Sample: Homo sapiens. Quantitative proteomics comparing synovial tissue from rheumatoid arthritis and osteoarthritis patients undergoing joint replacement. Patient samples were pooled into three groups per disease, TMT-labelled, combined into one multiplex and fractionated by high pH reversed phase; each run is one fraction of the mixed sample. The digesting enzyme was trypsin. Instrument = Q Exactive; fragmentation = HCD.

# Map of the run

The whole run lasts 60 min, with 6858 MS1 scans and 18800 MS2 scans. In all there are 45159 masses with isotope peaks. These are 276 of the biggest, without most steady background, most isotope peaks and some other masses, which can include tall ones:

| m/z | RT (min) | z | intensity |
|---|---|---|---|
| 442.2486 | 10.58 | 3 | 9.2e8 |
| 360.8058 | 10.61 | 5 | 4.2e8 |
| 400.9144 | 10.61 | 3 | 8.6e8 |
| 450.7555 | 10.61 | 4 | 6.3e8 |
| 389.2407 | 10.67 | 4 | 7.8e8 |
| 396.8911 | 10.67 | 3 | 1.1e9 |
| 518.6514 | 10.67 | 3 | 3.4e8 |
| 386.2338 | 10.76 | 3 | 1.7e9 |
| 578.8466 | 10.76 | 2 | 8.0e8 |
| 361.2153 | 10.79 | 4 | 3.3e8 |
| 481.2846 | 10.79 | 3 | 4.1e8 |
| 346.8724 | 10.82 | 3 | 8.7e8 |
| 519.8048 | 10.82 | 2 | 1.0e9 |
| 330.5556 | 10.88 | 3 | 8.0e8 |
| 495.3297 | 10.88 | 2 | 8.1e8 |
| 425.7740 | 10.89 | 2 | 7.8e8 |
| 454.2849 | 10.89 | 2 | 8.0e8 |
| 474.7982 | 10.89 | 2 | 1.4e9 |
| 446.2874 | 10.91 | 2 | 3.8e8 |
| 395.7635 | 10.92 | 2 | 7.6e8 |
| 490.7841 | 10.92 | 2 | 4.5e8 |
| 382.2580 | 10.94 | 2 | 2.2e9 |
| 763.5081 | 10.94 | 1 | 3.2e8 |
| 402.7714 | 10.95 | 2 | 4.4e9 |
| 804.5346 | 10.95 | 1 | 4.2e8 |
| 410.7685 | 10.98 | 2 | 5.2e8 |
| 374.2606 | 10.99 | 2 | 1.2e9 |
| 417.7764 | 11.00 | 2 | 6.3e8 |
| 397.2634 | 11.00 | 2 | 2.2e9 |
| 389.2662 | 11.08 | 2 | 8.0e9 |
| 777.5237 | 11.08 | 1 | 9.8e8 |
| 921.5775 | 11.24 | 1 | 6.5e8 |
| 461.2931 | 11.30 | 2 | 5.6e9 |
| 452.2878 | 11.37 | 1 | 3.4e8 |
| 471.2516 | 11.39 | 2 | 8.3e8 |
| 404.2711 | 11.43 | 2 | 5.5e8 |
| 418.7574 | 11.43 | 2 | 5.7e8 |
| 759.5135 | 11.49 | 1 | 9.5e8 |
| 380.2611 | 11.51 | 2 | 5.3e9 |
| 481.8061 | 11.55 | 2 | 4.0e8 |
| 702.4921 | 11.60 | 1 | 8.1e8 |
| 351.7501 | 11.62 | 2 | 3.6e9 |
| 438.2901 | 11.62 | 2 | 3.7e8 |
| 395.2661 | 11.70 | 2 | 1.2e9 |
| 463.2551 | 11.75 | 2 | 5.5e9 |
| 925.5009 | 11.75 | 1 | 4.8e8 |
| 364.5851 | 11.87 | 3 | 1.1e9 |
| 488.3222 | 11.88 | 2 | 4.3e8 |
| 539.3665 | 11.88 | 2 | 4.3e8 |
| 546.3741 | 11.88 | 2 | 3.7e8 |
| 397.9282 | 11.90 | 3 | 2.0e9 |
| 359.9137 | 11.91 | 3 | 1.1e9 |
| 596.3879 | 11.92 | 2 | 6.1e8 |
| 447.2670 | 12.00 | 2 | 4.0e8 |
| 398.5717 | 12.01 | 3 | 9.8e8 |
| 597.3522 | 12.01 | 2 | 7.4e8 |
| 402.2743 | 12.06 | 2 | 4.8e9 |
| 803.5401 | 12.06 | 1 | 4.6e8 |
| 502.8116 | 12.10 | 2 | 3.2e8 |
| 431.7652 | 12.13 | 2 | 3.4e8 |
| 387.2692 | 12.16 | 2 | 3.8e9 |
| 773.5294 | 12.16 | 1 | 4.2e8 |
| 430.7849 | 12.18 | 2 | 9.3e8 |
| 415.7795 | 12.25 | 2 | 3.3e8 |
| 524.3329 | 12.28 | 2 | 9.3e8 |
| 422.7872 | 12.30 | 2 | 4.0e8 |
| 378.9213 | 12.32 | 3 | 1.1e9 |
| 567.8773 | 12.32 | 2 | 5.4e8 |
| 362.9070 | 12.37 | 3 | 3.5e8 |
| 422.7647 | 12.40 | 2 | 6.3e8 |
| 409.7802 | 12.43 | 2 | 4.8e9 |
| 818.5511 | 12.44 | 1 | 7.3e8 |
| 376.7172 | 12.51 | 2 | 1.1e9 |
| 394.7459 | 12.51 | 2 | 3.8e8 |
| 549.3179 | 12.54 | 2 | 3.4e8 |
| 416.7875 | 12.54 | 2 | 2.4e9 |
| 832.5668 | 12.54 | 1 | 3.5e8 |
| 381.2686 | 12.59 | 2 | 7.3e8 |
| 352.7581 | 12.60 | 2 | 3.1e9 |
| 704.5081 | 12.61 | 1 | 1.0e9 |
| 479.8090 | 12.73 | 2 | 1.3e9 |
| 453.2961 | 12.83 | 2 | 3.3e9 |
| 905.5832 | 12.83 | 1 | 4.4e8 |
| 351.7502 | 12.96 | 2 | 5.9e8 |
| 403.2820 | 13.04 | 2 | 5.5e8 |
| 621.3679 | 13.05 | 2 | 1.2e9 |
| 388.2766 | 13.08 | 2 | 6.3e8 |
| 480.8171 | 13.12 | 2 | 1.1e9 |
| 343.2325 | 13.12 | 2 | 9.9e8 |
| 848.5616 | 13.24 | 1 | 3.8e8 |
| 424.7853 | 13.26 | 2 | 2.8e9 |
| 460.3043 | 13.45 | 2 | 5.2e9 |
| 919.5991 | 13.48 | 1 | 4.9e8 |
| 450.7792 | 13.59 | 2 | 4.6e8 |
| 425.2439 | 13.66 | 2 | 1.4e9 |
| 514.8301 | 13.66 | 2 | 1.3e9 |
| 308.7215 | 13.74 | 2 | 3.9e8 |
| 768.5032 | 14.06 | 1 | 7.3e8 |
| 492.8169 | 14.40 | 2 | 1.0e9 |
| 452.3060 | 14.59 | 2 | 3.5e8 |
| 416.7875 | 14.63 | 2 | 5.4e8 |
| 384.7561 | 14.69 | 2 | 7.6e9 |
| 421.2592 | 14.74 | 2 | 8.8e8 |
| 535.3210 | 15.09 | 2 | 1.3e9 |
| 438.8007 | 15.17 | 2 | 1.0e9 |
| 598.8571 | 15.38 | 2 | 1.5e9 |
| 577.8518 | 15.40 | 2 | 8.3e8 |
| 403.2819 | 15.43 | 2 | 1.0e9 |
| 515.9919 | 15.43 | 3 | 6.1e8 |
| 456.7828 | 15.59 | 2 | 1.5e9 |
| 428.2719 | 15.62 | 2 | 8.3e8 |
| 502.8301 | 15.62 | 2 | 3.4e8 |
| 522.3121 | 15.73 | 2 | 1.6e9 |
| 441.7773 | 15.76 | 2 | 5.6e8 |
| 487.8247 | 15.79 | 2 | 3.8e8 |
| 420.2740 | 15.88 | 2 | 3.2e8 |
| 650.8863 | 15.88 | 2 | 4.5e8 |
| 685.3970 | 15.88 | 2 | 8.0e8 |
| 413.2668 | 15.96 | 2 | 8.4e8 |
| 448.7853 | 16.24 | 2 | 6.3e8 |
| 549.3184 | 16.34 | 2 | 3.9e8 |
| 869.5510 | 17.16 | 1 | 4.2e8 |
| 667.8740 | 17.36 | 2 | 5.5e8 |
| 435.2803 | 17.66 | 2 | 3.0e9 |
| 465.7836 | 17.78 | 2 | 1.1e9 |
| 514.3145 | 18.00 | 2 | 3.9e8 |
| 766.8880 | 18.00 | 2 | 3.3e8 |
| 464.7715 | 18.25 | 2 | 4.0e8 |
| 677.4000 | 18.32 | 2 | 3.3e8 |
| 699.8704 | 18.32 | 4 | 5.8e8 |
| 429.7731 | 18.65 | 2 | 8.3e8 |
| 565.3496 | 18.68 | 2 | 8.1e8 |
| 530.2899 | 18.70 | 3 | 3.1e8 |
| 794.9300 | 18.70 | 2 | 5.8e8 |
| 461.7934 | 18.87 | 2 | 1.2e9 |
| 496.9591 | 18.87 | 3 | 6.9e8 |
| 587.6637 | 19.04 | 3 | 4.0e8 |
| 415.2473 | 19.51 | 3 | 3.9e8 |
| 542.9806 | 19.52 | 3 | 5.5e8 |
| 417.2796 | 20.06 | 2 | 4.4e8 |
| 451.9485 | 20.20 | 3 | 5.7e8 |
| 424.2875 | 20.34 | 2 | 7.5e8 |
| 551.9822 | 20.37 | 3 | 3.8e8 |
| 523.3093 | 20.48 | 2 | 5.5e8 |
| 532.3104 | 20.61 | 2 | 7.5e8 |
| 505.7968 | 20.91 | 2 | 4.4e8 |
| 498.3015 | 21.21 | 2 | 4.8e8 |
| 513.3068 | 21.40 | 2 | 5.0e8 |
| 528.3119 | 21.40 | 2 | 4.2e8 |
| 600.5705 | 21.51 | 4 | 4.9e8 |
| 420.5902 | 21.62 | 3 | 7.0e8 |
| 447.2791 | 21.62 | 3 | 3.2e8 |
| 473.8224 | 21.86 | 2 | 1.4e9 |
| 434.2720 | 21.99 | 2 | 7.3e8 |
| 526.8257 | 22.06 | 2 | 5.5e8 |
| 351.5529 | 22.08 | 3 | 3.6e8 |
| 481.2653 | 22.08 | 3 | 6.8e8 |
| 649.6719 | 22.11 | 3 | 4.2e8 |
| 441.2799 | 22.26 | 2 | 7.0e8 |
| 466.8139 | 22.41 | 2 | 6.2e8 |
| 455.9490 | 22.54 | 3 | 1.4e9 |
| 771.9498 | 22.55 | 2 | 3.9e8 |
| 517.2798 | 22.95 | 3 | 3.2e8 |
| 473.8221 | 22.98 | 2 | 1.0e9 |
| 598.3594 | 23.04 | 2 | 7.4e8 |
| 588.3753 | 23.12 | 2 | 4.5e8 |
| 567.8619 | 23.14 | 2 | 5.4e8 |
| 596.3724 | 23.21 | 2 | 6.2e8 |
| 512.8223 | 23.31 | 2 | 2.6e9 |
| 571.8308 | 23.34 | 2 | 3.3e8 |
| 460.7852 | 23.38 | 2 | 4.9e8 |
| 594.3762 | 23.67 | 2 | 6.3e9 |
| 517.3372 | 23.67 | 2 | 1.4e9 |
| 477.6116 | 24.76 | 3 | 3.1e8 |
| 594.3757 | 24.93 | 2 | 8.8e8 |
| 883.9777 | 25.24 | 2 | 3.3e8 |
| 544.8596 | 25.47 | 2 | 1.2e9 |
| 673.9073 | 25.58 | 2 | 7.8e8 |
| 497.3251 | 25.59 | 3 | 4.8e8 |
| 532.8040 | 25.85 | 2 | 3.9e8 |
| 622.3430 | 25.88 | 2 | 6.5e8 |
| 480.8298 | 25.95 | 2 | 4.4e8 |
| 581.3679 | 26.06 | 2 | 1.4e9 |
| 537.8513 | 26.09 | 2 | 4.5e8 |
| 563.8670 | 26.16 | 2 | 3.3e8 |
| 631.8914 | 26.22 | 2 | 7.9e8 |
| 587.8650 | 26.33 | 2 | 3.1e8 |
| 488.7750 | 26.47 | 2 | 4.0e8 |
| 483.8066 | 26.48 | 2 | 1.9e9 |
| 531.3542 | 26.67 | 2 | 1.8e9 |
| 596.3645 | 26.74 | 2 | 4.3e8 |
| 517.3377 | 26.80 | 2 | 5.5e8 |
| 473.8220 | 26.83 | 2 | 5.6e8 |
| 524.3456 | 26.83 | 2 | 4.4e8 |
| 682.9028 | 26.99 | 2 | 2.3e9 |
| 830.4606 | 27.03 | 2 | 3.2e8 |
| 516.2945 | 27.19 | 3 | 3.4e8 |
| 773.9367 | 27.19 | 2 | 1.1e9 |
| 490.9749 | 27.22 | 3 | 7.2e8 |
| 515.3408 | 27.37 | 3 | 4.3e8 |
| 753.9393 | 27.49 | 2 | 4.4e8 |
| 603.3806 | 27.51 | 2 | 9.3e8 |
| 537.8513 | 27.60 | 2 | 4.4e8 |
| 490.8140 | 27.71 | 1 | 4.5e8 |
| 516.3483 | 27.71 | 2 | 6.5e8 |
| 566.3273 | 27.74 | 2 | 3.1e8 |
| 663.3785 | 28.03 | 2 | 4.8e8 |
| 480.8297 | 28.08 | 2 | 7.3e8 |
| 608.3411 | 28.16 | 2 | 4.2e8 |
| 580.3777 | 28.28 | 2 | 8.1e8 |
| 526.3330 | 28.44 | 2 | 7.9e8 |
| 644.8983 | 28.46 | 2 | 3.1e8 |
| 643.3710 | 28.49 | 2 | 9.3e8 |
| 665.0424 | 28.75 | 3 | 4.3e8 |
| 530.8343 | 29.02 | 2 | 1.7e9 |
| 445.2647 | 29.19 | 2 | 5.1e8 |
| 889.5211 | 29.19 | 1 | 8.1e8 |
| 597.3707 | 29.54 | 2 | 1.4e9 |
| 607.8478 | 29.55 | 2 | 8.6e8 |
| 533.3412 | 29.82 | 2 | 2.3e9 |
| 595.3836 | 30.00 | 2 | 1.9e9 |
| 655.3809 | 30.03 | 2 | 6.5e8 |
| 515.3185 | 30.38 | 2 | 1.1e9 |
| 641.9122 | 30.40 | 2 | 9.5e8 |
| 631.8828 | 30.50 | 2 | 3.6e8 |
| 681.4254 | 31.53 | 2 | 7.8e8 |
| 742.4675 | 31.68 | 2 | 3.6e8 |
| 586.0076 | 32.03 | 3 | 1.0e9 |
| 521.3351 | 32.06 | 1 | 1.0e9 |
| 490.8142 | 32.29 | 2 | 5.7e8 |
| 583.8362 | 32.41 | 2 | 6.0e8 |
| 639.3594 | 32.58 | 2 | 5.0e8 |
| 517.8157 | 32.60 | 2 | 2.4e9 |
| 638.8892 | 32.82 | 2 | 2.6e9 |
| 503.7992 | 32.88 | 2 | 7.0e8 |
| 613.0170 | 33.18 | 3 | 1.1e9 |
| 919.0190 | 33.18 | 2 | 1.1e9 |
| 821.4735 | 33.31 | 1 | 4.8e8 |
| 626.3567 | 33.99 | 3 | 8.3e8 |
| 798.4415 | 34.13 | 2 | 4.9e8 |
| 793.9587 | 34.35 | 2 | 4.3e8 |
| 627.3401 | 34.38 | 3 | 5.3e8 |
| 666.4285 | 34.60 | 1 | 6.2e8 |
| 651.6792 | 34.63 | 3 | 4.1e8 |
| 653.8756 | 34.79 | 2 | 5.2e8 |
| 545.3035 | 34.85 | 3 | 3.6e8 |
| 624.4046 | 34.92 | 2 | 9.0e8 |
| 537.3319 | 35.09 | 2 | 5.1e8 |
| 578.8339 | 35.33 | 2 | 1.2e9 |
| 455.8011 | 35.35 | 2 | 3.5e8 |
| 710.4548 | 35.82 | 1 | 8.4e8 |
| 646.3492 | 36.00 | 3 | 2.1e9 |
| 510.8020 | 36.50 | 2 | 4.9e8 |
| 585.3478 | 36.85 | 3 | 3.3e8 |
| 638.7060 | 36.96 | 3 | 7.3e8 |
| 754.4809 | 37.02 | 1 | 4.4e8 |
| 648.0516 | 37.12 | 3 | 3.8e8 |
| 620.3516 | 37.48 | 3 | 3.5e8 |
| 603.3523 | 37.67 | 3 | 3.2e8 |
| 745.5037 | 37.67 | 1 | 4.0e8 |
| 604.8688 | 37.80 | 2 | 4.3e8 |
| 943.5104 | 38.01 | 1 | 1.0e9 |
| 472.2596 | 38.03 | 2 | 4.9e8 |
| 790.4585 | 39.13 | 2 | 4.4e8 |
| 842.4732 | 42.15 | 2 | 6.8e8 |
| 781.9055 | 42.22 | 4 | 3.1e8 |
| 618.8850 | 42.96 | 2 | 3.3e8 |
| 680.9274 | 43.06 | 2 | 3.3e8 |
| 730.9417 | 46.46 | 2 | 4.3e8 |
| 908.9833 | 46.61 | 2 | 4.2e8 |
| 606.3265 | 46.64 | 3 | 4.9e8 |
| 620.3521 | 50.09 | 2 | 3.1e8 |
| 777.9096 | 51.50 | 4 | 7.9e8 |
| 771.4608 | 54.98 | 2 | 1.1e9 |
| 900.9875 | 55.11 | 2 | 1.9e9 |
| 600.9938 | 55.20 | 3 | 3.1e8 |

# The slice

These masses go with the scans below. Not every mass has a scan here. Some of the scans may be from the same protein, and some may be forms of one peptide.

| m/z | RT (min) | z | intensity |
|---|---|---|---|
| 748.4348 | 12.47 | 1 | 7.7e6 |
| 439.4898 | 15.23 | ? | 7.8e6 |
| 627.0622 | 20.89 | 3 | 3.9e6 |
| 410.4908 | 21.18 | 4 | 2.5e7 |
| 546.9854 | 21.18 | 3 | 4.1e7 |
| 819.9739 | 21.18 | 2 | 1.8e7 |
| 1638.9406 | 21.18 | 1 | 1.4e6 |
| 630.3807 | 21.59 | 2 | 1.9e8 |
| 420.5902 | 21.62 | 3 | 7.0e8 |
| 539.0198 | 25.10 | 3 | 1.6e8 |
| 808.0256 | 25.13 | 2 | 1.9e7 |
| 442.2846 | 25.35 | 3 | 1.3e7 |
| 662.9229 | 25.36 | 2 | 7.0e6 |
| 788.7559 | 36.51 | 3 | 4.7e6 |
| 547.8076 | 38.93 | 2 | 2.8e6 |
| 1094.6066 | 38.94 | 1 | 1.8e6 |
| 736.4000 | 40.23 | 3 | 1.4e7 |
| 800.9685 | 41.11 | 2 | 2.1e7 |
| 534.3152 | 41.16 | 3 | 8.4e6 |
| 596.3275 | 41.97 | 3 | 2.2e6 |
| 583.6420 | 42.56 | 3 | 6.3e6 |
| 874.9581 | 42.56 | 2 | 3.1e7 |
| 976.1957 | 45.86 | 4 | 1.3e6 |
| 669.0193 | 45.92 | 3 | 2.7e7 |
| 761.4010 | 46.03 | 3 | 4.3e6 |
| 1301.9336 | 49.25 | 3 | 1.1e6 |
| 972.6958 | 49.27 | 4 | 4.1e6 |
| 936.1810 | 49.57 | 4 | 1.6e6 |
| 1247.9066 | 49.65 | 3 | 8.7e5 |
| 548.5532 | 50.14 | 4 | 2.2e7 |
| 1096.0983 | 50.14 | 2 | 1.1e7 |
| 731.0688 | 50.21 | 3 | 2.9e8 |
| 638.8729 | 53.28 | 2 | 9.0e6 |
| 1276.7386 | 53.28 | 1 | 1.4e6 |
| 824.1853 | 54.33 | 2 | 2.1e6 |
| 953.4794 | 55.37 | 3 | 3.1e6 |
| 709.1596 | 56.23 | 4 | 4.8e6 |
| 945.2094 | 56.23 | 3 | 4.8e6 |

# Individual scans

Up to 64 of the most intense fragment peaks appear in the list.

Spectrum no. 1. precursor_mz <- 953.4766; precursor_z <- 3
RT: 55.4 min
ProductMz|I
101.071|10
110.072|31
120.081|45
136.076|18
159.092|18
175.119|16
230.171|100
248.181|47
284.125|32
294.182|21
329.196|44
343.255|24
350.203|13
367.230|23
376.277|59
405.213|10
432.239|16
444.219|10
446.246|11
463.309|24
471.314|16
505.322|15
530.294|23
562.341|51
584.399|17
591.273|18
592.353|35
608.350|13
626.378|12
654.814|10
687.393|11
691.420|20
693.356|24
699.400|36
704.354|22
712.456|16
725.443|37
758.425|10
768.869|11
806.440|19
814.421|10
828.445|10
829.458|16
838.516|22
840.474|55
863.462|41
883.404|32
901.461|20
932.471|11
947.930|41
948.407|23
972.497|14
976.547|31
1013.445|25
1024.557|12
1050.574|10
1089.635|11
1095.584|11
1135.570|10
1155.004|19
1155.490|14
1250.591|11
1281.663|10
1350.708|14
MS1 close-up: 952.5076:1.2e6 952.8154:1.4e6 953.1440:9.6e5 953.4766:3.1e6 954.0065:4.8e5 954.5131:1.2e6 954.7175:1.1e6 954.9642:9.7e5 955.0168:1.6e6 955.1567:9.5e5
Candidates:
1. [+229.1629]-HYYIGIIETTWDYASDHGEK[+229.1629] selected as M+2, 90%
Protein: Ceruloplasmin (CP, P00450)
Ions assigned: imm H (110.072); imm Y (136.076); imm W (159.092); cleaved tag (230.171); y4^2 (350.203); b1 (367.230); y1 (376.277); b5^2 (432.239); y2 (505.322); b2 (530.294); y3 (562.341); b3 (693.356); y4 (699.400); b4 (806.440); y5 (814.421); b5 (863.462); y6 (901.461); y7 (972.497); b6 (976.547); b7 (1089.635); y8 (1135.570); y9 (1250.591)

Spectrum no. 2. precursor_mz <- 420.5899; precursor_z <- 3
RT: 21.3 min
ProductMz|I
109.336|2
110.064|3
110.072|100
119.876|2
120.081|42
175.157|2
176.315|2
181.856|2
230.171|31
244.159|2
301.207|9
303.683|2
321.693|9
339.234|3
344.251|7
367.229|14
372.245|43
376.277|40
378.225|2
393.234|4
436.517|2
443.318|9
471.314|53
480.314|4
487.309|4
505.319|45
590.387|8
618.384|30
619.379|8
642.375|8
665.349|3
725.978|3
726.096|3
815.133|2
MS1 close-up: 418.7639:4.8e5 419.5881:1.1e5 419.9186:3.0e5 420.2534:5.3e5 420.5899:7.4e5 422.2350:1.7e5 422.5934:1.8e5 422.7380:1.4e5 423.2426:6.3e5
Candidates:
1. [+229.1629]-AAVFHEK[+229.1629], 99%
Protein: Collagen alpha-2(VI) chain (COL6A2, P12110)
Ions assigned: imm H (110.072); imm F (120.081); cleaved tag (230.171); y2-18^2 (244.159); b1 (301.207); y3^2 (321.693); a2 (344.251); b2 (372.245); y1 (376.277); b5^2 (378.225); a3 (443.318); b3 (471.314); y2-18 (487.309); y2 (505.319); a4 (590.387); b4 (618.384); y3 (642.375)

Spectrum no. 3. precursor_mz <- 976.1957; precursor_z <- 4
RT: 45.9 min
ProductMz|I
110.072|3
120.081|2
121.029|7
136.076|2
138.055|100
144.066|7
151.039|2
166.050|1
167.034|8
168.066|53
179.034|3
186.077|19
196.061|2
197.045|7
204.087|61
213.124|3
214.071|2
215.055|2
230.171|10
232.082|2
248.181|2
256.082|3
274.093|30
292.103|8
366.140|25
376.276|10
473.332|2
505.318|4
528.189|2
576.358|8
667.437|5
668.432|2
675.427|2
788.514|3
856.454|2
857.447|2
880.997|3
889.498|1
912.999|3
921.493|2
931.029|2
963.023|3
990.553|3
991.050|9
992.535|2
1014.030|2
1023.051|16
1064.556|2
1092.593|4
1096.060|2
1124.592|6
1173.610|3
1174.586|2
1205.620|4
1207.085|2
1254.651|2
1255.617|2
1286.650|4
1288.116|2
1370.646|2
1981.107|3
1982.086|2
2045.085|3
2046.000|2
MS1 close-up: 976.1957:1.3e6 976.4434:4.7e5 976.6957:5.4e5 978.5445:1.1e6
Candidates: no reliable match

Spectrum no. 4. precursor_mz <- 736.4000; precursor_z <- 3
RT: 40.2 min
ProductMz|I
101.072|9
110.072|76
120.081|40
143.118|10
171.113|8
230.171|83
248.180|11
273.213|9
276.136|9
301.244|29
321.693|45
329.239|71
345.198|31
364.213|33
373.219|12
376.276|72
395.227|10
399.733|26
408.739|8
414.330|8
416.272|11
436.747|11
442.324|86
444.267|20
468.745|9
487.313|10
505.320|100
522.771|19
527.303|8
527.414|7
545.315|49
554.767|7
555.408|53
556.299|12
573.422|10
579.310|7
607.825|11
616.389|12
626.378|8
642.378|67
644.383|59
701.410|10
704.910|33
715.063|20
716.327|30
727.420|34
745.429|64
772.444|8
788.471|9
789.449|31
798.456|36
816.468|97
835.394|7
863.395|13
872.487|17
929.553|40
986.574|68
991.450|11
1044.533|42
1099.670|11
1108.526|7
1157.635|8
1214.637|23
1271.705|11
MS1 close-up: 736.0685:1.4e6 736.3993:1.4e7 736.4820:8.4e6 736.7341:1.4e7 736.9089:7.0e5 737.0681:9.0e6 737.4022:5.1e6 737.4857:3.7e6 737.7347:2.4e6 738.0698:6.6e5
Candidates:
1. [+229.1629]-DVTVTAIGIGDM[+15.9949]FHEK[+229.1629], 99%
Protein: Collagen alpha-2(VI) chain (COL6A2, P12110)
Ions assigned: imm H (110.072); imm F (120.081); int IG-28 (143.118); int IG (171.113); cleaved tag (230.171); y3^2 (321.693); b1 (345.198); y1 (376.276); y4^2 (395.227); a2 (416.272); y5-64^2 (436.747); b2 (444.267); y5^2 (468.745); y2-18 (487.313); y2 (505.320); y7-64^2 (522.771); b3-18 (527.303); b3 (545.315); y7^2 (554.767); a4 (616.389); b4-18 (626.378); y3 (642.378); b4 (644.383); prec-64^3 (715.063); b5-18 (727.420); b5 (745.429); a6 (788.471); y4 (789.449); b6-18 (798.456); b6 (816.468); y5-64 (872.487); b7 (929.553); b8 (986.574); y7-64 (1044.533); y7 (1108.526); y9-64 (1214.637); b11 (1271.705)

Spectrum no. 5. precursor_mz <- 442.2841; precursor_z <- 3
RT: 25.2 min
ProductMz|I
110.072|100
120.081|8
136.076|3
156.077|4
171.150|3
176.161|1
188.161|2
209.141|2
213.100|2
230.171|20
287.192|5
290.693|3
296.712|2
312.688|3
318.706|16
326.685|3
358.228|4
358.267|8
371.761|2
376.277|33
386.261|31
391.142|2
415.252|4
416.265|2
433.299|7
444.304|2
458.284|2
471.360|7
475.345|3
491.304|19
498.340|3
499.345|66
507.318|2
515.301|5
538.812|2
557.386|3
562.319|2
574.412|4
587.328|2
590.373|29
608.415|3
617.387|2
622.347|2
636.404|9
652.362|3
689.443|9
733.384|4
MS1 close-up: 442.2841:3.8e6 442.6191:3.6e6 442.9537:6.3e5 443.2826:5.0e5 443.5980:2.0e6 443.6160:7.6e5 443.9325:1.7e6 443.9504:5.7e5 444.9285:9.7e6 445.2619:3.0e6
Candidates:
1. [+229.1629]-GVIHVVDK[+229.1629], 99%
Protein: Periostin (POSTN, Q15063)
Ions assigned: imm H (110.072); cleaved tag (230.171); b1 (287.192); b4^2 (318.706); a2 (358.267); y1 (376.277); b2 (386.261); y2 (491.304); b3 (499.345); y3 (590.373); b4 (636.404); y4 (689.443)

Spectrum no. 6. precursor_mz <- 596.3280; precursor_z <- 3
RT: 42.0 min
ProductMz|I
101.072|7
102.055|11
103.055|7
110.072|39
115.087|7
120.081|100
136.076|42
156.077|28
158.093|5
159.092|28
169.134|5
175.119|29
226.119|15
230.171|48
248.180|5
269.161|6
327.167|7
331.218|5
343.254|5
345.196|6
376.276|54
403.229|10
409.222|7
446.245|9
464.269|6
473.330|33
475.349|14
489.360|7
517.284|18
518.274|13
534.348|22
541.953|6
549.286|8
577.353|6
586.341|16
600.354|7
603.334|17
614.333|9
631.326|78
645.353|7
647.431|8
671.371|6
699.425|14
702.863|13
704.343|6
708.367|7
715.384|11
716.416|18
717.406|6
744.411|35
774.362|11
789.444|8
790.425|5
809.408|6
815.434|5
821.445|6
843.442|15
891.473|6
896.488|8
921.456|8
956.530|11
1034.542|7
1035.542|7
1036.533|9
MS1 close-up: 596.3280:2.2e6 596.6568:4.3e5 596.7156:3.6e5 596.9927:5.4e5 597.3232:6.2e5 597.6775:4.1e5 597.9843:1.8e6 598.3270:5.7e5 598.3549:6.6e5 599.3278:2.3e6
Candidates:
1. [+229.1629]-DTANLFPQTSLTLH, 90%
Protein: Ceruloplasmin (CP, P00450)
Ions assigned: imm Q (101.072); imm H (110.072); imm F (120.081); y1 (156.077); cleaved tag (230.171); y2 (269.161); int PQT (327.167); b1 (345.196); b2 (446.245); b3 (517.284); a4 (603.334); b4 (631.326); y6 (671.371); a5 (716.416); b5 (744.411); b6 (891.473); y8 (896.488)

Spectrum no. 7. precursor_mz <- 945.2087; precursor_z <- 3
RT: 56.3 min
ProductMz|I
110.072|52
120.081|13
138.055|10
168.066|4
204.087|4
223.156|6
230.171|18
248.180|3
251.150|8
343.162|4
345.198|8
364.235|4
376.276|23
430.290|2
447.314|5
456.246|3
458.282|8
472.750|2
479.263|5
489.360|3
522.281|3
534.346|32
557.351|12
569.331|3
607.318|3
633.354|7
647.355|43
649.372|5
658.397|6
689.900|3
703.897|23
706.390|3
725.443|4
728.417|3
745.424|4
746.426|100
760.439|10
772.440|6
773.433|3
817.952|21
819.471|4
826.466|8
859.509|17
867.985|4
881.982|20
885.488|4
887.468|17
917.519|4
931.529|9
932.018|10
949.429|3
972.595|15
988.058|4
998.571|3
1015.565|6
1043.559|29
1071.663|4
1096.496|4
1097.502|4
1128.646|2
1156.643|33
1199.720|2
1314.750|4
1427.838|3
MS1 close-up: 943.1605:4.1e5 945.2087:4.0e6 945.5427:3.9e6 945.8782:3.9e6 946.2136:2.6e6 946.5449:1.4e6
Candidates:
1. [+229.1629]-DIVTNN[+0.9840]GVIHLIDQVLIPDSAK[+229.1629], 98%
Protein: Periostin (POSTN, Q15063)
Ions assigned: imm H (110.072); int IH-28 (223.156); cleaved tag (230.171); int IH (251.150); int DQV (343.162); b1 (345.198); int IHL (364.235); y1 (376.276); a2 (430.290); y2 (447.314); int IDQV (456.246); b2 (458.282); int HLID (479.263); y3 (534.346); b3 (557.351); b10^2 (647.355); y4 (649.372); b4 (658.397); b11^2 (703.897); y5-18 (728.417); y5 (746.426); b12^2 (760.439); b5 (772.440); b13^2 (817.952); y6 (859.509); b14^2 (881.982); b6 (887.468); y7 (972.595); b16^2 (988.058); a8 (1015.565); b8 (1043.559); y8 (1071.663); a9 (1128.646); b9 (1156.643); y9 (1199.720); y10 (1314.750); y11 (1427.838)

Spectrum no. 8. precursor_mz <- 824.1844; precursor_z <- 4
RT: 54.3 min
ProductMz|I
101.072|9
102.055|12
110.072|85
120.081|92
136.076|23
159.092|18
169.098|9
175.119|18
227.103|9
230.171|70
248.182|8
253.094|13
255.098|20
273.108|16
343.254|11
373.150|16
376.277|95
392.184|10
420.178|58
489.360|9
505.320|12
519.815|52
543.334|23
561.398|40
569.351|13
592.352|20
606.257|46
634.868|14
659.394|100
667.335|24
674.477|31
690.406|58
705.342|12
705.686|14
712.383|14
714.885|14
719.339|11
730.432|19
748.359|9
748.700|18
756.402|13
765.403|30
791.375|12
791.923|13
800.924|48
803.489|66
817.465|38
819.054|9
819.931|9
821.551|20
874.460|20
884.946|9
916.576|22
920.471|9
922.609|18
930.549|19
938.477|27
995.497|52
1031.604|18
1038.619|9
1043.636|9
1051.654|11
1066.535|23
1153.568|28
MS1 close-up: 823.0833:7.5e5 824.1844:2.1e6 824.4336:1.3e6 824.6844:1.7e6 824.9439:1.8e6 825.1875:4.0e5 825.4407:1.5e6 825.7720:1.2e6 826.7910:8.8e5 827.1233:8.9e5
Candidates:
1. [+229.1629]-LEFALLFLVFDEN[+0.9840]ESWYLDDNIK[+229.1629] selected as M+1, 35%
2. [+229.1629]-LEFALLFLVFDENESWYLDDN[+0.9840]IK[+229.1629] selected as M+1, 20%
Protein: Ceruloplasmin (CP, P00450), if the peptide is right
Ions assigned for the first candidate: imm E (102.055); imm F (120.081); imm Y (136.076); imm W (159.092); cleaved tag (230.171); b1 (343.254); y1 (376.277); int YLD (392.184); y2 (489.360); b4 (690.406); b5 (803.489); b6 (916.576)

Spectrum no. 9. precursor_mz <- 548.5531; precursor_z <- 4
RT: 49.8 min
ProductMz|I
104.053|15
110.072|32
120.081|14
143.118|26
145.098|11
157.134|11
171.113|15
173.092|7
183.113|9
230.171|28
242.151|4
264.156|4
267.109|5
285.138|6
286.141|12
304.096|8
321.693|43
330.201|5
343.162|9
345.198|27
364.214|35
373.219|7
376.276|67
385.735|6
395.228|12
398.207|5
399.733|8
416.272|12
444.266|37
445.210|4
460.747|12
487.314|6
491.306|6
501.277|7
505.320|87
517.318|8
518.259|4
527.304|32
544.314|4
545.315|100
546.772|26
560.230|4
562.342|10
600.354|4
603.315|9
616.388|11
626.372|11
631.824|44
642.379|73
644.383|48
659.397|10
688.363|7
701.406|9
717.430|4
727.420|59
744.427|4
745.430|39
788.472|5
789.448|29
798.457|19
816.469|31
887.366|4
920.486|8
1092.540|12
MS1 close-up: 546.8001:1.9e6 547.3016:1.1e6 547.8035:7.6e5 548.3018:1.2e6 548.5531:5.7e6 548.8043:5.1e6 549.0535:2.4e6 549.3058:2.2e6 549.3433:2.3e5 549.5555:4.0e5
Compared with scan 4, the neutral mass is about 15.99 Da lighter. The peaks in common include scan 4's b5, b6, y1, y2, y3, y3^2, y4 and y4^2. Moved by the same mass, divided by the ion's charge: that scan's y5^2 to 460.747, y7 to 1092.540, y7^2 to 546.772.
Candidates:
1. [+229.1629]-DVTVTAIGIGDMFHEK[+229.1629], 99%
Protein: Collagen alpha-2(VI) chain (COL6A2, P12110)
Ions assigned: imm M (104.053); imm H (110.072); imm F (120.081); int IG-28 (143.118); int TA-28 (145.098); int IG (171.113); int TA (173.092); cleaved tag (230.171); int AIG (242.151); int HE (267.109); int IGD (286.141); int GDM (304.096); y3^2 (321.693); int GIGD (343.162); b1 (345.198); y1 (376.276); y4^2 (395.228); a2 (416.272); b2 (444.266); y5^2 (460.747); y2-18 (487.314); y2 (505.320); a3 (517.318); y6^2 (518.259); b3-18 (527.304); b3 (545.315); y7^2 (546.772); y8^2 (603.315); a4 (616.388); b4-18 (626.372); y9^2 (631.824); y3 (642.379); b4 (644.383); y10^2 (688.363); b5-18 (727.420); b5 (745.430); a6 (788.472); y4 (789.448); b6-18 (798.457); b6 (816.469); y5 (920.486); y7 (1092.540)

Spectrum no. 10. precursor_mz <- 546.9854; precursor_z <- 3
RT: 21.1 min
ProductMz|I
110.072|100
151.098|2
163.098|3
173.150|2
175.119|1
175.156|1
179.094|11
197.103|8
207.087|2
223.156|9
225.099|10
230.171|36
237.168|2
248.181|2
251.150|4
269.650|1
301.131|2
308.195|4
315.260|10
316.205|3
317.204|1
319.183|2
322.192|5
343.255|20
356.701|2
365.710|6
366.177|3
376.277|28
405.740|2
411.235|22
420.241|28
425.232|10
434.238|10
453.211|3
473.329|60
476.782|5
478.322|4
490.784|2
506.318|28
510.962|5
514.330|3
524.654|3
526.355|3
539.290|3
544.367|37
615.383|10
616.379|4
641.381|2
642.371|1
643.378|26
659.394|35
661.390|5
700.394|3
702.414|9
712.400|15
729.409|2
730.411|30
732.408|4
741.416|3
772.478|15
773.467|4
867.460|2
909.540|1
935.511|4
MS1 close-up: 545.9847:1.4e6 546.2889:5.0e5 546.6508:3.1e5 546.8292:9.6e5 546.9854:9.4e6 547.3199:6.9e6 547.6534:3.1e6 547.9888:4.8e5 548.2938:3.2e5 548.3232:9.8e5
Candidates:
1. [+229.1629]-IYHSHIDAPK[+229.1629], 99%
Protein: Ceruloplasmin (CP, P00450)
Ions assigned: imm H (110.072); int HS-28 (197.103); int HS-18 (207.087); int HI-28 (223.156); int HS (225.099); cleaved tag (230.171); y2^2 (237.168); int HI (251.150); int YH (301.131); a1 (315.260); b3^2 (322.192); b1 (343.255); b4-18^2 (356.701); b4^2 (365.710); int HID (366.177); y1 (376.277); b5-18^2 (425.232); b5^2 (434.238); int SHID (453.211); y2 (473.329); a2 (478.322); b6^2 (490.784); b2 (506.318); y3-18 (526.355); b7-18^2 (539.290); y3 (544.367); a3 (615.383); y4-18 (641.381); y4-17 (642.371); b3 (643.378); y4 (659.394); a4 (702.414); b4-18 (712.400); b4 (730.411); y5 (772.478); y6 (909.540)

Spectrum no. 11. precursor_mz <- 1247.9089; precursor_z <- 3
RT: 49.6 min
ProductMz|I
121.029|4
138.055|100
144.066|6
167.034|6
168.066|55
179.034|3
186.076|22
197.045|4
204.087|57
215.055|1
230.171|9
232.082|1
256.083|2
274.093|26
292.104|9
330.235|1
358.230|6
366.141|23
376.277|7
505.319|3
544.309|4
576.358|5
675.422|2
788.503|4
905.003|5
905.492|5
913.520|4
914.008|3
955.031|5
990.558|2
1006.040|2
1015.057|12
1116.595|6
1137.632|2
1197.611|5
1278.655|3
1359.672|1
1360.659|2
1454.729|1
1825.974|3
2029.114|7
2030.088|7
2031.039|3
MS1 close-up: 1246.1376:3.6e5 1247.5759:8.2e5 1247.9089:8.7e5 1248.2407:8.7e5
Candidates:
1. [+229.1629]-N[+1913.6770]MTLFSDLVAEK[+229.1629] selected as M+2, 90%
Protein: Collagen alpha-2(VI) chain (COL6A2, P12110)
Ions assigned: ox HexNAc fragment (138.055); ox HexNAc fragment (144.066); ox HexNAc-2H2O (168.066); ox HexNAc-H2O (186.076); ox HexNAc (204.087); cleaved tag (230.171); ox NeuAc-H2O (274.093); ox NeuAc (292.104); ox HexHexNAc (366.141); y1 (376.277); y2 (505.319); y3 (576.358); y4 (675.422); y5 (788.503); b6-18 (905.492); Y0^2 (913.520); y7 (990.558); Y1^2 (1015.057); Y2^2 (1116.595); y8 (1137.632); Y3^2 (1197.611); Y4^2 (1278.655); Y5^2 (1359.672); Y1 (2029.114)

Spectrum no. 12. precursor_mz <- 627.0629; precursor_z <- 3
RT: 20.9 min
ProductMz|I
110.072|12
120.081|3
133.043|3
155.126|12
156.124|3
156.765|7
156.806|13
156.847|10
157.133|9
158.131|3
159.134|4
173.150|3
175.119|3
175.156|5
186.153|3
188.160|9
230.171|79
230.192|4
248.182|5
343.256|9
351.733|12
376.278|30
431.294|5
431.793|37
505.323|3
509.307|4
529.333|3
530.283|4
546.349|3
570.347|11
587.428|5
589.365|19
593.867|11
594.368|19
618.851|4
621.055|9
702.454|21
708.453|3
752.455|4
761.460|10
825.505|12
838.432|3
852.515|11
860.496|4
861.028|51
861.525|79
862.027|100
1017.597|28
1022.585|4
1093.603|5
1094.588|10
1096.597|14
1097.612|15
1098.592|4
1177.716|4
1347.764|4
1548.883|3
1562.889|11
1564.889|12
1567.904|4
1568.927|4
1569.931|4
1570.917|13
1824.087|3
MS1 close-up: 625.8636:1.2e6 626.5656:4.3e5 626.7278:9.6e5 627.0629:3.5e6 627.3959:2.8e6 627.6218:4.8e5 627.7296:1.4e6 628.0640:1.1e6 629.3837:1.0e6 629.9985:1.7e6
Candidates:
1. [+229.1629]-K[+229.1629]DSLDK[+229.1629]EK[+229.1629], 95%
Protein: Ceruloplasmin (CP, P00450)
Ions assigned: cleaved tag (230.171); b2^2 (351.733); y1 (376.278); y3^2 (431.793); y2 (505.323); b5^2 (509.307); b1 (587.428); y6^2 (589.365); prec-18^3 (621.055); b2 (702.454); b7^2 (752.455); b5 (1017.597); y6 (1177.716)

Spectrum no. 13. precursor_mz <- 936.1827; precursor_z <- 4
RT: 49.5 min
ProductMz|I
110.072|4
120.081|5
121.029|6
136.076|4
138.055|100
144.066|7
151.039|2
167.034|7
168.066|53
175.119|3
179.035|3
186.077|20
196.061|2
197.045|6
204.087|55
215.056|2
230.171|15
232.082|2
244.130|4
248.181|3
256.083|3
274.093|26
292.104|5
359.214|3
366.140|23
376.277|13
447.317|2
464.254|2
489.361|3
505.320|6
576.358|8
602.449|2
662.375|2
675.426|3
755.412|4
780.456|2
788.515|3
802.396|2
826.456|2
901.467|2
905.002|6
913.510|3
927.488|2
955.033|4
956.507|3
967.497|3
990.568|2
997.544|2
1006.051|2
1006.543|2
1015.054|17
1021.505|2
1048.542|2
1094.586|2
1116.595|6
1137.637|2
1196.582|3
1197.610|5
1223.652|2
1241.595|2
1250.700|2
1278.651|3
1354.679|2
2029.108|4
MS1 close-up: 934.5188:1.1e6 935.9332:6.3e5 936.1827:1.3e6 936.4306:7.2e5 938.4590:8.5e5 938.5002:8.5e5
Candidates:
1. [+229.1629]-N[+1913.6770]MTLFSDLVAEK[+229.1629] selected as M+2, 90%
Protein: Collagen alpha-2(VI) chain (COL6A2, P12110)
Ions assigned: imm F (120.081); ox HexNAc fragment (138.055); ox HexNAc fragment (144.066); ox HexNAc-2H2O (168.066); ox HexNAc-H2O (186.077); ox HexNAc (204.087); cleaved tag (230.171); ox NeuAc-H2O (274.093); ox NeuAc (292.104); ox HexHexNAc (366.140); y1 (376.277); y2 (505.320); y3 (576.358); y4 (675.426); y5 (788.515); Y0^2 (913.510); y7 (990.568); Y1^2 (1015.054); Y2^2 (1116.595); y8 (1137.637); Y3^2 (1197.610); Y4^2 (1278.651); Y1 (2029.108)

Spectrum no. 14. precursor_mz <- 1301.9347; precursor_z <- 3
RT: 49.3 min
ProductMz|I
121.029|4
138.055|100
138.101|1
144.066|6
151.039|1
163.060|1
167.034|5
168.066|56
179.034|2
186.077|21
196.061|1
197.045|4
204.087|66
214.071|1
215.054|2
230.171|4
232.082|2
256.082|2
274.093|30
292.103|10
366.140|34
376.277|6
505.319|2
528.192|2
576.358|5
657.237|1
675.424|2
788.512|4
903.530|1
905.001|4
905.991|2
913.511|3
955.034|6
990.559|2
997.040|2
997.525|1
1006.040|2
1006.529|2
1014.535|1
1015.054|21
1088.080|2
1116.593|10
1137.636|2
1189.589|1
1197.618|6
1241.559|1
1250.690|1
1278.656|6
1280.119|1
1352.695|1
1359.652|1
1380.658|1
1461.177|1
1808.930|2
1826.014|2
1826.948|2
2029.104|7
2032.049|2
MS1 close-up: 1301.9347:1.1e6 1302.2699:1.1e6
Candidates:
1. [+229.1629]-NMTLFSDLVAEK[+229.1629] plus an N-glycan near 2077 Da; its composition is open, taking the precursor as the M+1 isotope peak, 90%
Protein: Collagen alpha-2(VI) chain (COL6A2, P12110)
Ions assigned: ox HexNAc fragment (138.055); ox HexNAc fragment (144.066); ox HexNAc-2H2O (168.066); ox HexNAc-H2O (186.077); ox HexNAc (204.087); cleaved tag (230.171); ox HexHexNAc (366.140); y1 (376.277); y2 (505.319); ox Hex2HexNAc (528.192); y3 (576.358); y4 (675.424); y5 (788.512); y6 (903.530); Y0^2 (913.511); y7 (990.559); Y1^2 (1015.054); Y1+Fuc^2 (1088.080); Y2^2 (1116.593); y8 (1137.636); Y3^2 (1197.618); b9 (1250.690); Y4^2 (1278.656); Y5^2 (1359.652); Y0 (1826.014); Y1 (2029.104)

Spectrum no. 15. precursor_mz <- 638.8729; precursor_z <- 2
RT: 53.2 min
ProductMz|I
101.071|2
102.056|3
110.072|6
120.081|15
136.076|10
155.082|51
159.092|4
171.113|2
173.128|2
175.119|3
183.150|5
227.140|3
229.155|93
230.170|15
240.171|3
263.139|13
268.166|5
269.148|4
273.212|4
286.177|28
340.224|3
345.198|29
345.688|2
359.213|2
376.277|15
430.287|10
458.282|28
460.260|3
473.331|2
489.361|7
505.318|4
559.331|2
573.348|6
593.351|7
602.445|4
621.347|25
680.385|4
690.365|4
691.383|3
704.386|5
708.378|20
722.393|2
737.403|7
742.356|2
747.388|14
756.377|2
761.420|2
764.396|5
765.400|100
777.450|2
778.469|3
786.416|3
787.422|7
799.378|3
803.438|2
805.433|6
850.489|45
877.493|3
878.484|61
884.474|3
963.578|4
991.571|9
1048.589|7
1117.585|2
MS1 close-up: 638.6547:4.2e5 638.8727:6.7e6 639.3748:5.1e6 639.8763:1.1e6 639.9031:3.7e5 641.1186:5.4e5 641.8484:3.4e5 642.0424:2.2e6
Candidates:
1. [+229.1629]-DLYSGLIGPL, 99%
Protein: Ceruloplasmin (CP, P00450)
Ions assigned: imm Y (136.076); int GP (155.082); int GL (171.113); y2 (229.155); cleaved tag (230.170); y3-18 (268.166); y3 (286.177); b1 (345.198); a2 (430.287); b2 (458.282); a3 (593.351); b3 (621.347); a4 (680.385); b4-18 (690.365); b4 (708.378); a5 (737.403); b5-18 (747.388); b5 (765.400); a6 (850.489); b6 (878.484); a7 (963.578); b7 (991.571); b8 (1048.589)

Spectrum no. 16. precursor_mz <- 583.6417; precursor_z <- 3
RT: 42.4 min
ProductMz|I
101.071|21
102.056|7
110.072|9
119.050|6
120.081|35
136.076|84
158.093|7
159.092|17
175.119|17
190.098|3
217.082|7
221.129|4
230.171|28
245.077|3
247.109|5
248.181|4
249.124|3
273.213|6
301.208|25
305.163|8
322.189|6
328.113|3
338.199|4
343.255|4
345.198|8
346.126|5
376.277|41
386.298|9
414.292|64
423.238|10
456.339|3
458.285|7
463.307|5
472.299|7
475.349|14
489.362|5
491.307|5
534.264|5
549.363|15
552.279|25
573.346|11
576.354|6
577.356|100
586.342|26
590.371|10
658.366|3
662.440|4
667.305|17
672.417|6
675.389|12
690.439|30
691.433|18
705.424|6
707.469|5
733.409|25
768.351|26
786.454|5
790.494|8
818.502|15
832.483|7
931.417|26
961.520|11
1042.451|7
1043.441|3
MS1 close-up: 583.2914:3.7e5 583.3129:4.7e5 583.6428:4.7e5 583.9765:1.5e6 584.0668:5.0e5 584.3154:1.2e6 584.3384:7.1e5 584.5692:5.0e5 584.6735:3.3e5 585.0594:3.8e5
Candidates:
1. [+229.1629]-ALYLQYTDETFR, 99%
Protein: Ceruloplasmin (CP, P00450)
Ions assigned: imm Q (101.071); imm E (102.056); imm F (120.081); imm Y (136.076); y1-17 (158.093); y1 (175.119); int TD (217.082); int TF-28 (221.129); cleaved tag (230.171); int DE (245.077); int TF (249.124); a1 (273.213); b1 (301.208); y2-17 (305.163); y2 (322.189); int TDE-18 (328.113); int TDE (346.126); a2 (386.298); b2 (414.292); y3 (423.238); y4-18 (534.264); a3 (549.363); y4 (552.279); b3 (577.356); y5 (667.305); b4 (690.439); y6 (768.351); b5 (818.502); y7 (931.417); y8-17 (1042.451)

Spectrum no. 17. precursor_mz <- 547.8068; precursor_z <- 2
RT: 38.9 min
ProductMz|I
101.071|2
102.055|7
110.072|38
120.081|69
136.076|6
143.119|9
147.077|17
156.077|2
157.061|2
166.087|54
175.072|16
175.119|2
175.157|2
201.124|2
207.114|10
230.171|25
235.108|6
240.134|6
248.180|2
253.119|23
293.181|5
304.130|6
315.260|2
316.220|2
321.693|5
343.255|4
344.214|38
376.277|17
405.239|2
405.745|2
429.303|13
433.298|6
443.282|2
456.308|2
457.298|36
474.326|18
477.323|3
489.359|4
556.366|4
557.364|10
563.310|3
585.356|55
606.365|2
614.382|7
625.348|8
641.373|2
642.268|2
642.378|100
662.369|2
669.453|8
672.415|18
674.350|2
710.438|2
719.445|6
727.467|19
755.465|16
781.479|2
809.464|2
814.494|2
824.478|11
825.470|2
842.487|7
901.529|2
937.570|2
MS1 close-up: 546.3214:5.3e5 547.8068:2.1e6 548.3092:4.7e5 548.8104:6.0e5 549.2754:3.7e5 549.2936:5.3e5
Candidates:
1. [+229.1629]-NLQGISSF, 99%
Protein: Collagen alpha-2(VI) chain (COL6A2, P12110)
Ions assigned: imm Q (101.071); imm F (120.081); int SS-28 (147.077); int SS-18 (157.061); y1 (166.087); int SS (175.072); int IS (201.124); cleaved tag (230.171); y2-18 (235.108); y2 (253.119); a1 (316.220); b1 (344.214); a2 (429.303); b2 (457.298); a3 (557.364); b3 (585.356); a4 (614.382); b4-17 (625.348); b4 (642.378); a5 (727.467); b5 (755.465); a6 (814.494); b6-18 (824.478); b6-17 (825.470); b6 (842.487)

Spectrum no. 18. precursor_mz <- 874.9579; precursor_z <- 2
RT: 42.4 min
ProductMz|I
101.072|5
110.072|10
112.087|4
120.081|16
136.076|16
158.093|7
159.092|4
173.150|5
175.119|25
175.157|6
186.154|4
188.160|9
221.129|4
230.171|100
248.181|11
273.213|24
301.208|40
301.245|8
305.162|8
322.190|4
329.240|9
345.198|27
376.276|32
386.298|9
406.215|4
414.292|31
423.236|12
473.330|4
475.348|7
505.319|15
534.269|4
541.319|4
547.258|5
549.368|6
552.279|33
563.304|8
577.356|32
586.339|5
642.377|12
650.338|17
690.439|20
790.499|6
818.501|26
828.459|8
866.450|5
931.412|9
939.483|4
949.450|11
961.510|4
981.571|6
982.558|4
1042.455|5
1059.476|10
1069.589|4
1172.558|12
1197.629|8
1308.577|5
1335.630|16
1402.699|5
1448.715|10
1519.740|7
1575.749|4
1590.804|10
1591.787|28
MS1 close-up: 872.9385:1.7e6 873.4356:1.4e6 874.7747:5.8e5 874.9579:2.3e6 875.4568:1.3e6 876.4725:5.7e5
The same neutral mass as scan 16, at another charge and at about the same time. The peaks in common include scan 16's b3, b4, b5, y1, y2, y3, y4 and y7.
Candidates:
1. [+229.1629]-ALYLQYTDETFR, 99%
Protein: Ceruloplasmin (CP, P00450)
Ions assigned: imm Q (101.072); imm R-17 (112.087); imm F (120.081); imm Y (136.076); y1-17 (158.093); y1 (175.119); cleaved tag (230.171); a1 (273.213); b1 (301.208); y2-17 (305.162); y2 (322.190); a2 (386.298); y3-17 (406.215); b2 (414.292); y3 (423.236); y4-18 (534.269); a3 (549.368); y4 (552.279); b3 (577.356); b4 (690.439); a5 (790.499); b5 (818.501); prec-17^2 (866.450); y7 (931.412); b6 (981.571); y8-17 (1042.455); y8 (1059.476); y9 (1172.558); b8 (1197.629); y10 (1335.630); y11 (1448.715)

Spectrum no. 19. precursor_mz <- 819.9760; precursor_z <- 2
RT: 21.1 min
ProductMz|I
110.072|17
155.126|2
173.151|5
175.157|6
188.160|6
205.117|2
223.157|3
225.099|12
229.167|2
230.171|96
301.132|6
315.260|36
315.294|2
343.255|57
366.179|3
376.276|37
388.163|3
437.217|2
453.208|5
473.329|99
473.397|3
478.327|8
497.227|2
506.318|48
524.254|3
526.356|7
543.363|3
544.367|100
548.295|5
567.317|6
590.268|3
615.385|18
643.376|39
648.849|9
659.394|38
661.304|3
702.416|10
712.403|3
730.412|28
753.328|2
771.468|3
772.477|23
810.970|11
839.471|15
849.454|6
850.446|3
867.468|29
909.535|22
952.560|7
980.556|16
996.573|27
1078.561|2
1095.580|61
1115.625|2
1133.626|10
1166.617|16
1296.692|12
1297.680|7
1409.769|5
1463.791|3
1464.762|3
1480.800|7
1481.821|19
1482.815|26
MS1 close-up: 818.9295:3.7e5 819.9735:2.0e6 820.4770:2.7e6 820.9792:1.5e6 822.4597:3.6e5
The same neutral mass as scan 10, at another charge and at about the same time. The peaks in common include scan 10's b3, b4, y1, y2, y3, y4, y5 and y6.
Candidates:
1. [+229.1629]-IYHSHIDAPK[+229.1629], 99%
Protein: Ceruloplasmin (CP, P00450)
Ions assigned: imm H (110.072); int HS (225.099); cleaved tag (230.171); int YH (301.132); a1 (315.260); b1 (343.255); int HID (366.179); y1 (376.276); int YHS (388.163); int HIDA (437.217); int SHID (453.208); y2 (473.329); a2 (478.327); b2 (506.318); y3-18 (526.356); y3 (544.367); b7^2 (548.295); y8^2 (567.317); a3 (615.385); b3 (643.376); y9^2 (648.849); y4 (659.394); a4 (702.416); b4-18 (712.403); b4 (730.412); y5 (772.477); prec-18^2 (810.970); a5 (839.471); b5-18 (849.454); b5 (867.468); y6 (909.535); a6 (952.560); b6 (980.556); y7 (996.573); b7 (1095.580); y8-18 (1115.625); y8 (1133.626); b8 (1166.617); y9 (1296.692)

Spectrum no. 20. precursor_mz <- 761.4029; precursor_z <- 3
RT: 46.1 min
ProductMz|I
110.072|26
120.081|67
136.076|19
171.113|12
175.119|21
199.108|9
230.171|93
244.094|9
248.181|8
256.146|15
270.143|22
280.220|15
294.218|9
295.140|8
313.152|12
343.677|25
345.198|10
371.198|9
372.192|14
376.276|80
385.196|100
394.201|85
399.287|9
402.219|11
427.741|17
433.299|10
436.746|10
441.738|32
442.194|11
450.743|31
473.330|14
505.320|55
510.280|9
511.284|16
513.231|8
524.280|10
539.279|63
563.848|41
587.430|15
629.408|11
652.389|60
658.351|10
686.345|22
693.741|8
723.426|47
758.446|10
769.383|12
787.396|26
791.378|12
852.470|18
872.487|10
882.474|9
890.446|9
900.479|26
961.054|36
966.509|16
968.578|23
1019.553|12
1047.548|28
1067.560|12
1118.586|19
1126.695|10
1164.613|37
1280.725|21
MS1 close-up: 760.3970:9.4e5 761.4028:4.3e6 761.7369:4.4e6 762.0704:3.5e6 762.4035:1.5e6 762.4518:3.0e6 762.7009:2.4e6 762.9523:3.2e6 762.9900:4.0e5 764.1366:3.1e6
Candidates:
1. [+229.1629]-DGHFTLFAPTNEAFEK[+229.1629], 99%
Protein: Periostin (POSTN, Q15063)
Ions assigned: imm H (110.072); imm F (120.081); int PT-28 (171.113); int PT (199.108); cleaved tag (230.171); int NE (244.094); b3^2 (270.143); int PTN-18 (295.140); int PTN (313.152); b4^2 (343.677); b1 (345.198); y1 (376.276); b5-18^2 (385.196); b5^2 (394.201); b2 (402.219); b6-18^2 (441.738); int PTNE (442.194); b6^2 (450.743); y2 (505.320); a3 (511.284); int PTNEA (513.231); b7^2 (524.280); b3 (539.279); y3 (652.389); a4 (658.351); b4 (686.345); y4 (723.426); b5-18 (769.383); b5 (787.396); y5 (852.470); a6 (872.487); b6-18 (882.474); b6 (900.479); y6 (966.509); a7 (1019.553); b7 (1047.548); y7 (1067.560); b8 (1118.586); y8 (1164.613)

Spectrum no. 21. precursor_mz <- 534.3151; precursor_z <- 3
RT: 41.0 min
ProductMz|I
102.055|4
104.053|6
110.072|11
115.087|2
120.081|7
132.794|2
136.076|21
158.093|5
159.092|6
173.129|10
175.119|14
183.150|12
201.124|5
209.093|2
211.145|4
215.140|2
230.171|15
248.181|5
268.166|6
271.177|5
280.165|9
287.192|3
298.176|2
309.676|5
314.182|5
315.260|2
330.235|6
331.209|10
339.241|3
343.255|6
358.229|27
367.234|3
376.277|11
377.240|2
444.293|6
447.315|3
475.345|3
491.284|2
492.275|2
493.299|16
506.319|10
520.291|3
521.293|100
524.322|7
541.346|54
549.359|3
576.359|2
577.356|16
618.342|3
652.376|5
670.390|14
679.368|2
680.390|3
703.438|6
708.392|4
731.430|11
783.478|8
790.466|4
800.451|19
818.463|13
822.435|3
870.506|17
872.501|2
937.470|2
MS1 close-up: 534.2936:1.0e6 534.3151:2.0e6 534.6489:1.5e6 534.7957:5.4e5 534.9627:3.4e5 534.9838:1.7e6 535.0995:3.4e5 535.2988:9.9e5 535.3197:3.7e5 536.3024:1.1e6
Candidates:
1. [+229.1629]-GAYPLSIEPIGVR, 99%
Protein: Ceruloplasmin (CP, P00450)
Ions assigned: imm E (102.055); imm Y (136.076); y1-17 (158.093); int LS-28 (173.129); y1 (175.119); int PL-28 (183.150); int LS (201.124); int PL (211.145); cleaved tag (230.171); int PIG (268.166); y5^2 (271.177); int PLS-18 (280.165); b1 (287.192); int PLS (298.176); y3-17 (314.182); a2 (330.235); y3 (331.209); b2 (358.229); int PIGV (367.234); y4 (444.293); a3 (493.299); b3 (521.293); y5-17 (524.322); y5 (541.346); b4 (618.342); y6-18 (652.376); y6 (670.390); a5 (703.438); b5 (731.430); y7 (783.478); a6 (790.466); b6-18 (800.451); b6 (818.463); y8 (870.506)

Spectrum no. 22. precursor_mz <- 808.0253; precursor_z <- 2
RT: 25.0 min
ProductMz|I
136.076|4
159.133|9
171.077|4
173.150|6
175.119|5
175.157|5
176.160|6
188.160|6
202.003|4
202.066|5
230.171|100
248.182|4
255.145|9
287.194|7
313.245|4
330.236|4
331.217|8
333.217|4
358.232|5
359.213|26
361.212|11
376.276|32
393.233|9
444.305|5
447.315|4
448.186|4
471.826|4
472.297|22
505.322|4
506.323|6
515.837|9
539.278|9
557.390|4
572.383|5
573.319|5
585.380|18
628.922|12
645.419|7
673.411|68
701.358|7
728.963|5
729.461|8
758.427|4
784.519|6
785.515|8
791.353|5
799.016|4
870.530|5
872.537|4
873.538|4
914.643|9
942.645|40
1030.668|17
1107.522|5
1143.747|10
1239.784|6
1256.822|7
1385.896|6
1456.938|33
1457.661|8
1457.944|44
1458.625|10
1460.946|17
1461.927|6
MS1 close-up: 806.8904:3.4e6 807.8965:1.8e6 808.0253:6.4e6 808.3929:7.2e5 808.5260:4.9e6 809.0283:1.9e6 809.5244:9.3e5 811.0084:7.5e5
Candidates:
1. [+229.1629]-EIIK[+229.1629]PAEK[+229.1629], 98%
Protein: Periostin (POSTN, Q15063)
Ions assigned: cleaved tag (230.171); a1 (331.217); b1 (359.213); y1 (376.276); a2 (444.305); b4^2 (471.826); b2 (472.297); y2 (505.322); y5^2 (515.837); a3 (557.390); y6^2 (572.383); b3 (585.380); y7^2 (628.922); y4 (673.411); prec-18^2 (799.016); a4 (914.643); b4 (942.645); y5 (1030.668); y6 (1143.747); b7 (1239.784); y7 (1256.822)

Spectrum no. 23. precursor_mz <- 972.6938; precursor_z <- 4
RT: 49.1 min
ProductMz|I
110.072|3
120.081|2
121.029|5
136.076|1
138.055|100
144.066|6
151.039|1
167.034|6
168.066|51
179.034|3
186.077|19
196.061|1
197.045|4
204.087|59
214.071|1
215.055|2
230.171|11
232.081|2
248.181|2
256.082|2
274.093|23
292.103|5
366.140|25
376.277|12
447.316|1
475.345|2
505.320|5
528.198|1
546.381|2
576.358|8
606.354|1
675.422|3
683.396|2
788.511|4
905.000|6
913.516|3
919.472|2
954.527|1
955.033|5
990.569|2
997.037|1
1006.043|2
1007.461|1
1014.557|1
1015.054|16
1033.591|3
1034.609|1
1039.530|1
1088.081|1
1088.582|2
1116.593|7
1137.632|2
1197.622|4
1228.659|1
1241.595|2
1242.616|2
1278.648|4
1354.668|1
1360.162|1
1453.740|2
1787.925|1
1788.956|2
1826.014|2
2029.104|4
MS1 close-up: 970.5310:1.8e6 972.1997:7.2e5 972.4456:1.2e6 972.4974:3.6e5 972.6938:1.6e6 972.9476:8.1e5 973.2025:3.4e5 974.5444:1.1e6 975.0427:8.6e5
Candidates:
1. [+229.1629]-N[+2059.7349]MTLFSDLVAEK[+229.1629] selected as M+2, 90%
Protein: Collagen alpha-2(VI) chain (COL6A2, P12110)
Ions assigned: imm F (120.081); ox HexNAc fragment (138.055); ox HexNAc fragment (144.066); ox HexNAc-2H2O (168.066); ox HexNAc-H2O (186.077); ox HexNAc (204.087); cleaved tag (230.171); ox NeuAc-H2O (274.093); ox NeuAc (292.103); ox HexHexNAc (366.140); y1 (376.277); y2 (505.320); ox Hex2HexNAc (528.198); y3 (576.358); y4 (675.422); y5 (788.511); Y0^2 (913.516); y7 (990.569); Y1^2 (1015.054); Y1+Fuc^2 (1088.081); Y1+Fuc^2 isotope (1088.582); Y2^2 (1116.593); y8 (1137.632); Y3^2 (1197.622); Y4^2 (1278.648); Y0 (1826.014); Y1 (2029.104)

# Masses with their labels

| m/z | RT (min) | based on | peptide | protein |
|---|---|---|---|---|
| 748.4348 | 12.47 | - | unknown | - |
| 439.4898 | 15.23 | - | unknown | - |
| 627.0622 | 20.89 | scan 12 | [+229.1629]-K[+229.1629]DSLDK[+229.1629]EK[+229.1629] | CP |
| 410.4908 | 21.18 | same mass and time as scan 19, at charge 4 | [+229.1629]-IYHSHIDAPK[+229.1629] | CP |
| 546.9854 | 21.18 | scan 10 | [+229.1629]-IYHSHIDAPK[+229.1629] | CP |
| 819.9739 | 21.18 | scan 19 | [+229.1629]-IYHSHIDAPK[+229.1629] | CP |
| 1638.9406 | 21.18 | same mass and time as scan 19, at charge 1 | [+229.1629]-IYHSHIDAPK[+229.1629] | CP |
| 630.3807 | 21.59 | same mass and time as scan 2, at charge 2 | [+229.1629]-AAVFHEK[+229.1629] | COL6A2 |
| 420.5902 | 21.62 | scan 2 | [+229.1629]-AAVFHEK[+229.1629] | COL6A2 |
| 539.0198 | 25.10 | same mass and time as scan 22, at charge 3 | [+229.1629]-EIIK[+229.1629]PAEK[+229.1629] | POSTN |
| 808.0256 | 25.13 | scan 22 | [+229.1629]-EIIK[+229.1629]PAEK[+229.1629] | POSTN |
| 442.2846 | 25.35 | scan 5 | [+229.1629]-GVIHVVDK[+229.1629] | POSTN |
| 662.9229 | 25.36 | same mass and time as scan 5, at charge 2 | [+229.1629]-GVIHVVDK[+229.1629] | POSTN |
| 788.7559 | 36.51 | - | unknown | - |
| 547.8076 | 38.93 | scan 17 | [+229.1629]-NLQGISSF | COL6A2 |
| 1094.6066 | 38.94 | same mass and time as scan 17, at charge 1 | [+229.1629]-NLQGISSF | COL6A2 |
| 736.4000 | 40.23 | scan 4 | [+229.1629]-DVTVTAIGIGDM[+15.9949]FHEK[+229.1629] | COL6A2 |
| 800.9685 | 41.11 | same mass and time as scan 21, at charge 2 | [+229.1629]-GAYPLSIEPIGVR | CP |
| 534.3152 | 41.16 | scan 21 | [+229.1629]-GAYPLSIEPIGVR | CP |
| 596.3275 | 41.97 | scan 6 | [+229.1629]-DTANLFPQTSLTLH | CP |
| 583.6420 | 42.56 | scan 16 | [+229.1629]-ALYLQYTDETFR | CP |
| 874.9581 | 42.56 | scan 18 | [+229.1629]-ALYLQYTDETFR | CP |
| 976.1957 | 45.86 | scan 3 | unknown | - |
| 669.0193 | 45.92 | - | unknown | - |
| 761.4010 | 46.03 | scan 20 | [+229.1629]-DGHFTLFAPTNEAFEK[+229.1629] | POSTN |
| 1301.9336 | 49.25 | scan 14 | [+229.1629]-NMTLFSDLVAEK[+229.1629] with an N-glycan of about 2077 Da, composition not settled, taking the precursor as the M+1 isotope peak | COL6A2 |
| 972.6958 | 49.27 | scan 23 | [+229.1629]-N[+2059.7349]MTLFSDLVAEK[+229.1629] selected as M+2 | COL6A2 |
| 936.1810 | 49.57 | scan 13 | [+229.1629]-N[+1913.6770]MTLFSDLVAEK[+229.1629] selected as M+2 | COL6A2 |
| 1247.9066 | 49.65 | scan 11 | [+229.1629]-N[+1913.6770]MTLFSDLVAEK[+229.1629] selected as M+2 | COL6A2 |
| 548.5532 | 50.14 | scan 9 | [+229.1629]-DVTVTAIGIGDMFHEK[+229.1629] | COL6A2 |
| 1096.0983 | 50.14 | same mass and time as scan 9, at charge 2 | [+229.1629]-DVTVTAIGIGDMFHEK[+229.1629] | COL6A2 |
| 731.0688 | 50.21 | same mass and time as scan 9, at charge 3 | [+229.1629]-DVTVTAIGIGDMFHEK[+229.1629] | COL6A2 |
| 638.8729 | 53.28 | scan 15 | [+229.1629]-DLYSGLIGPL | CP |
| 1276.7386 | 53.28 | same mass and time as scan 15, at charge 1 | [+229.1629]-DLYSGLIGPL | CP |
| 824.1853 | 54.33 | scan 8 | [+229.1629]-LEFALLFLVFDEN[+0.9840]ESWYLDDNIK[+229.1629] selected as M+1 (only a guess) | CP, if the peptide is right |
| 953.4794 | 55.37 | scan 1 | [+229.1629]-HYYIGIIETTWDYASDHGEK[+229.1629] selected as M+2 | CP |
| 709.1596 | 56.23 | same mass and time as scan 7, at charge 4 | [+229.1629]-DIVTNN[+0.9840]GVIHLIDQVLIPDSAK[+229.1629] | POSTN |
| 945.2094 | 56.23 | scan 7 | [+229.1629]-DIVTNN[+0.9840]GVIHLIDQVLIPDSAK[+229.1629] | POSTN |

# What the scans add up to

- Scans 1, 6, 10, 12, 15, 16, 18, 19 and 21: 7 peptides of Ceruloplasmin (CP, P00450). These scans cover residues 23-42, 70-81, 178-187, 202-209, 469-481, 673-686 and 888-897 of its 1065 residues. Scan 8 may belong here too.
- Scans 2, 4, 9, 11, 13, 14, 17 and 23: 4 peptides of Collagen alpha-2(VI) chain (COL6A2, P12110). These scans cover residues 121-128, 751-766, 785-796 and 994-1000 of its 1019 residues.
- Scans 5, 7, 20 and 22: 4 peptides of Periostin (POSTN, Q15063). These scans cover residues 266-281, 350-371, 490-497 and 619-626 of its 836 residues.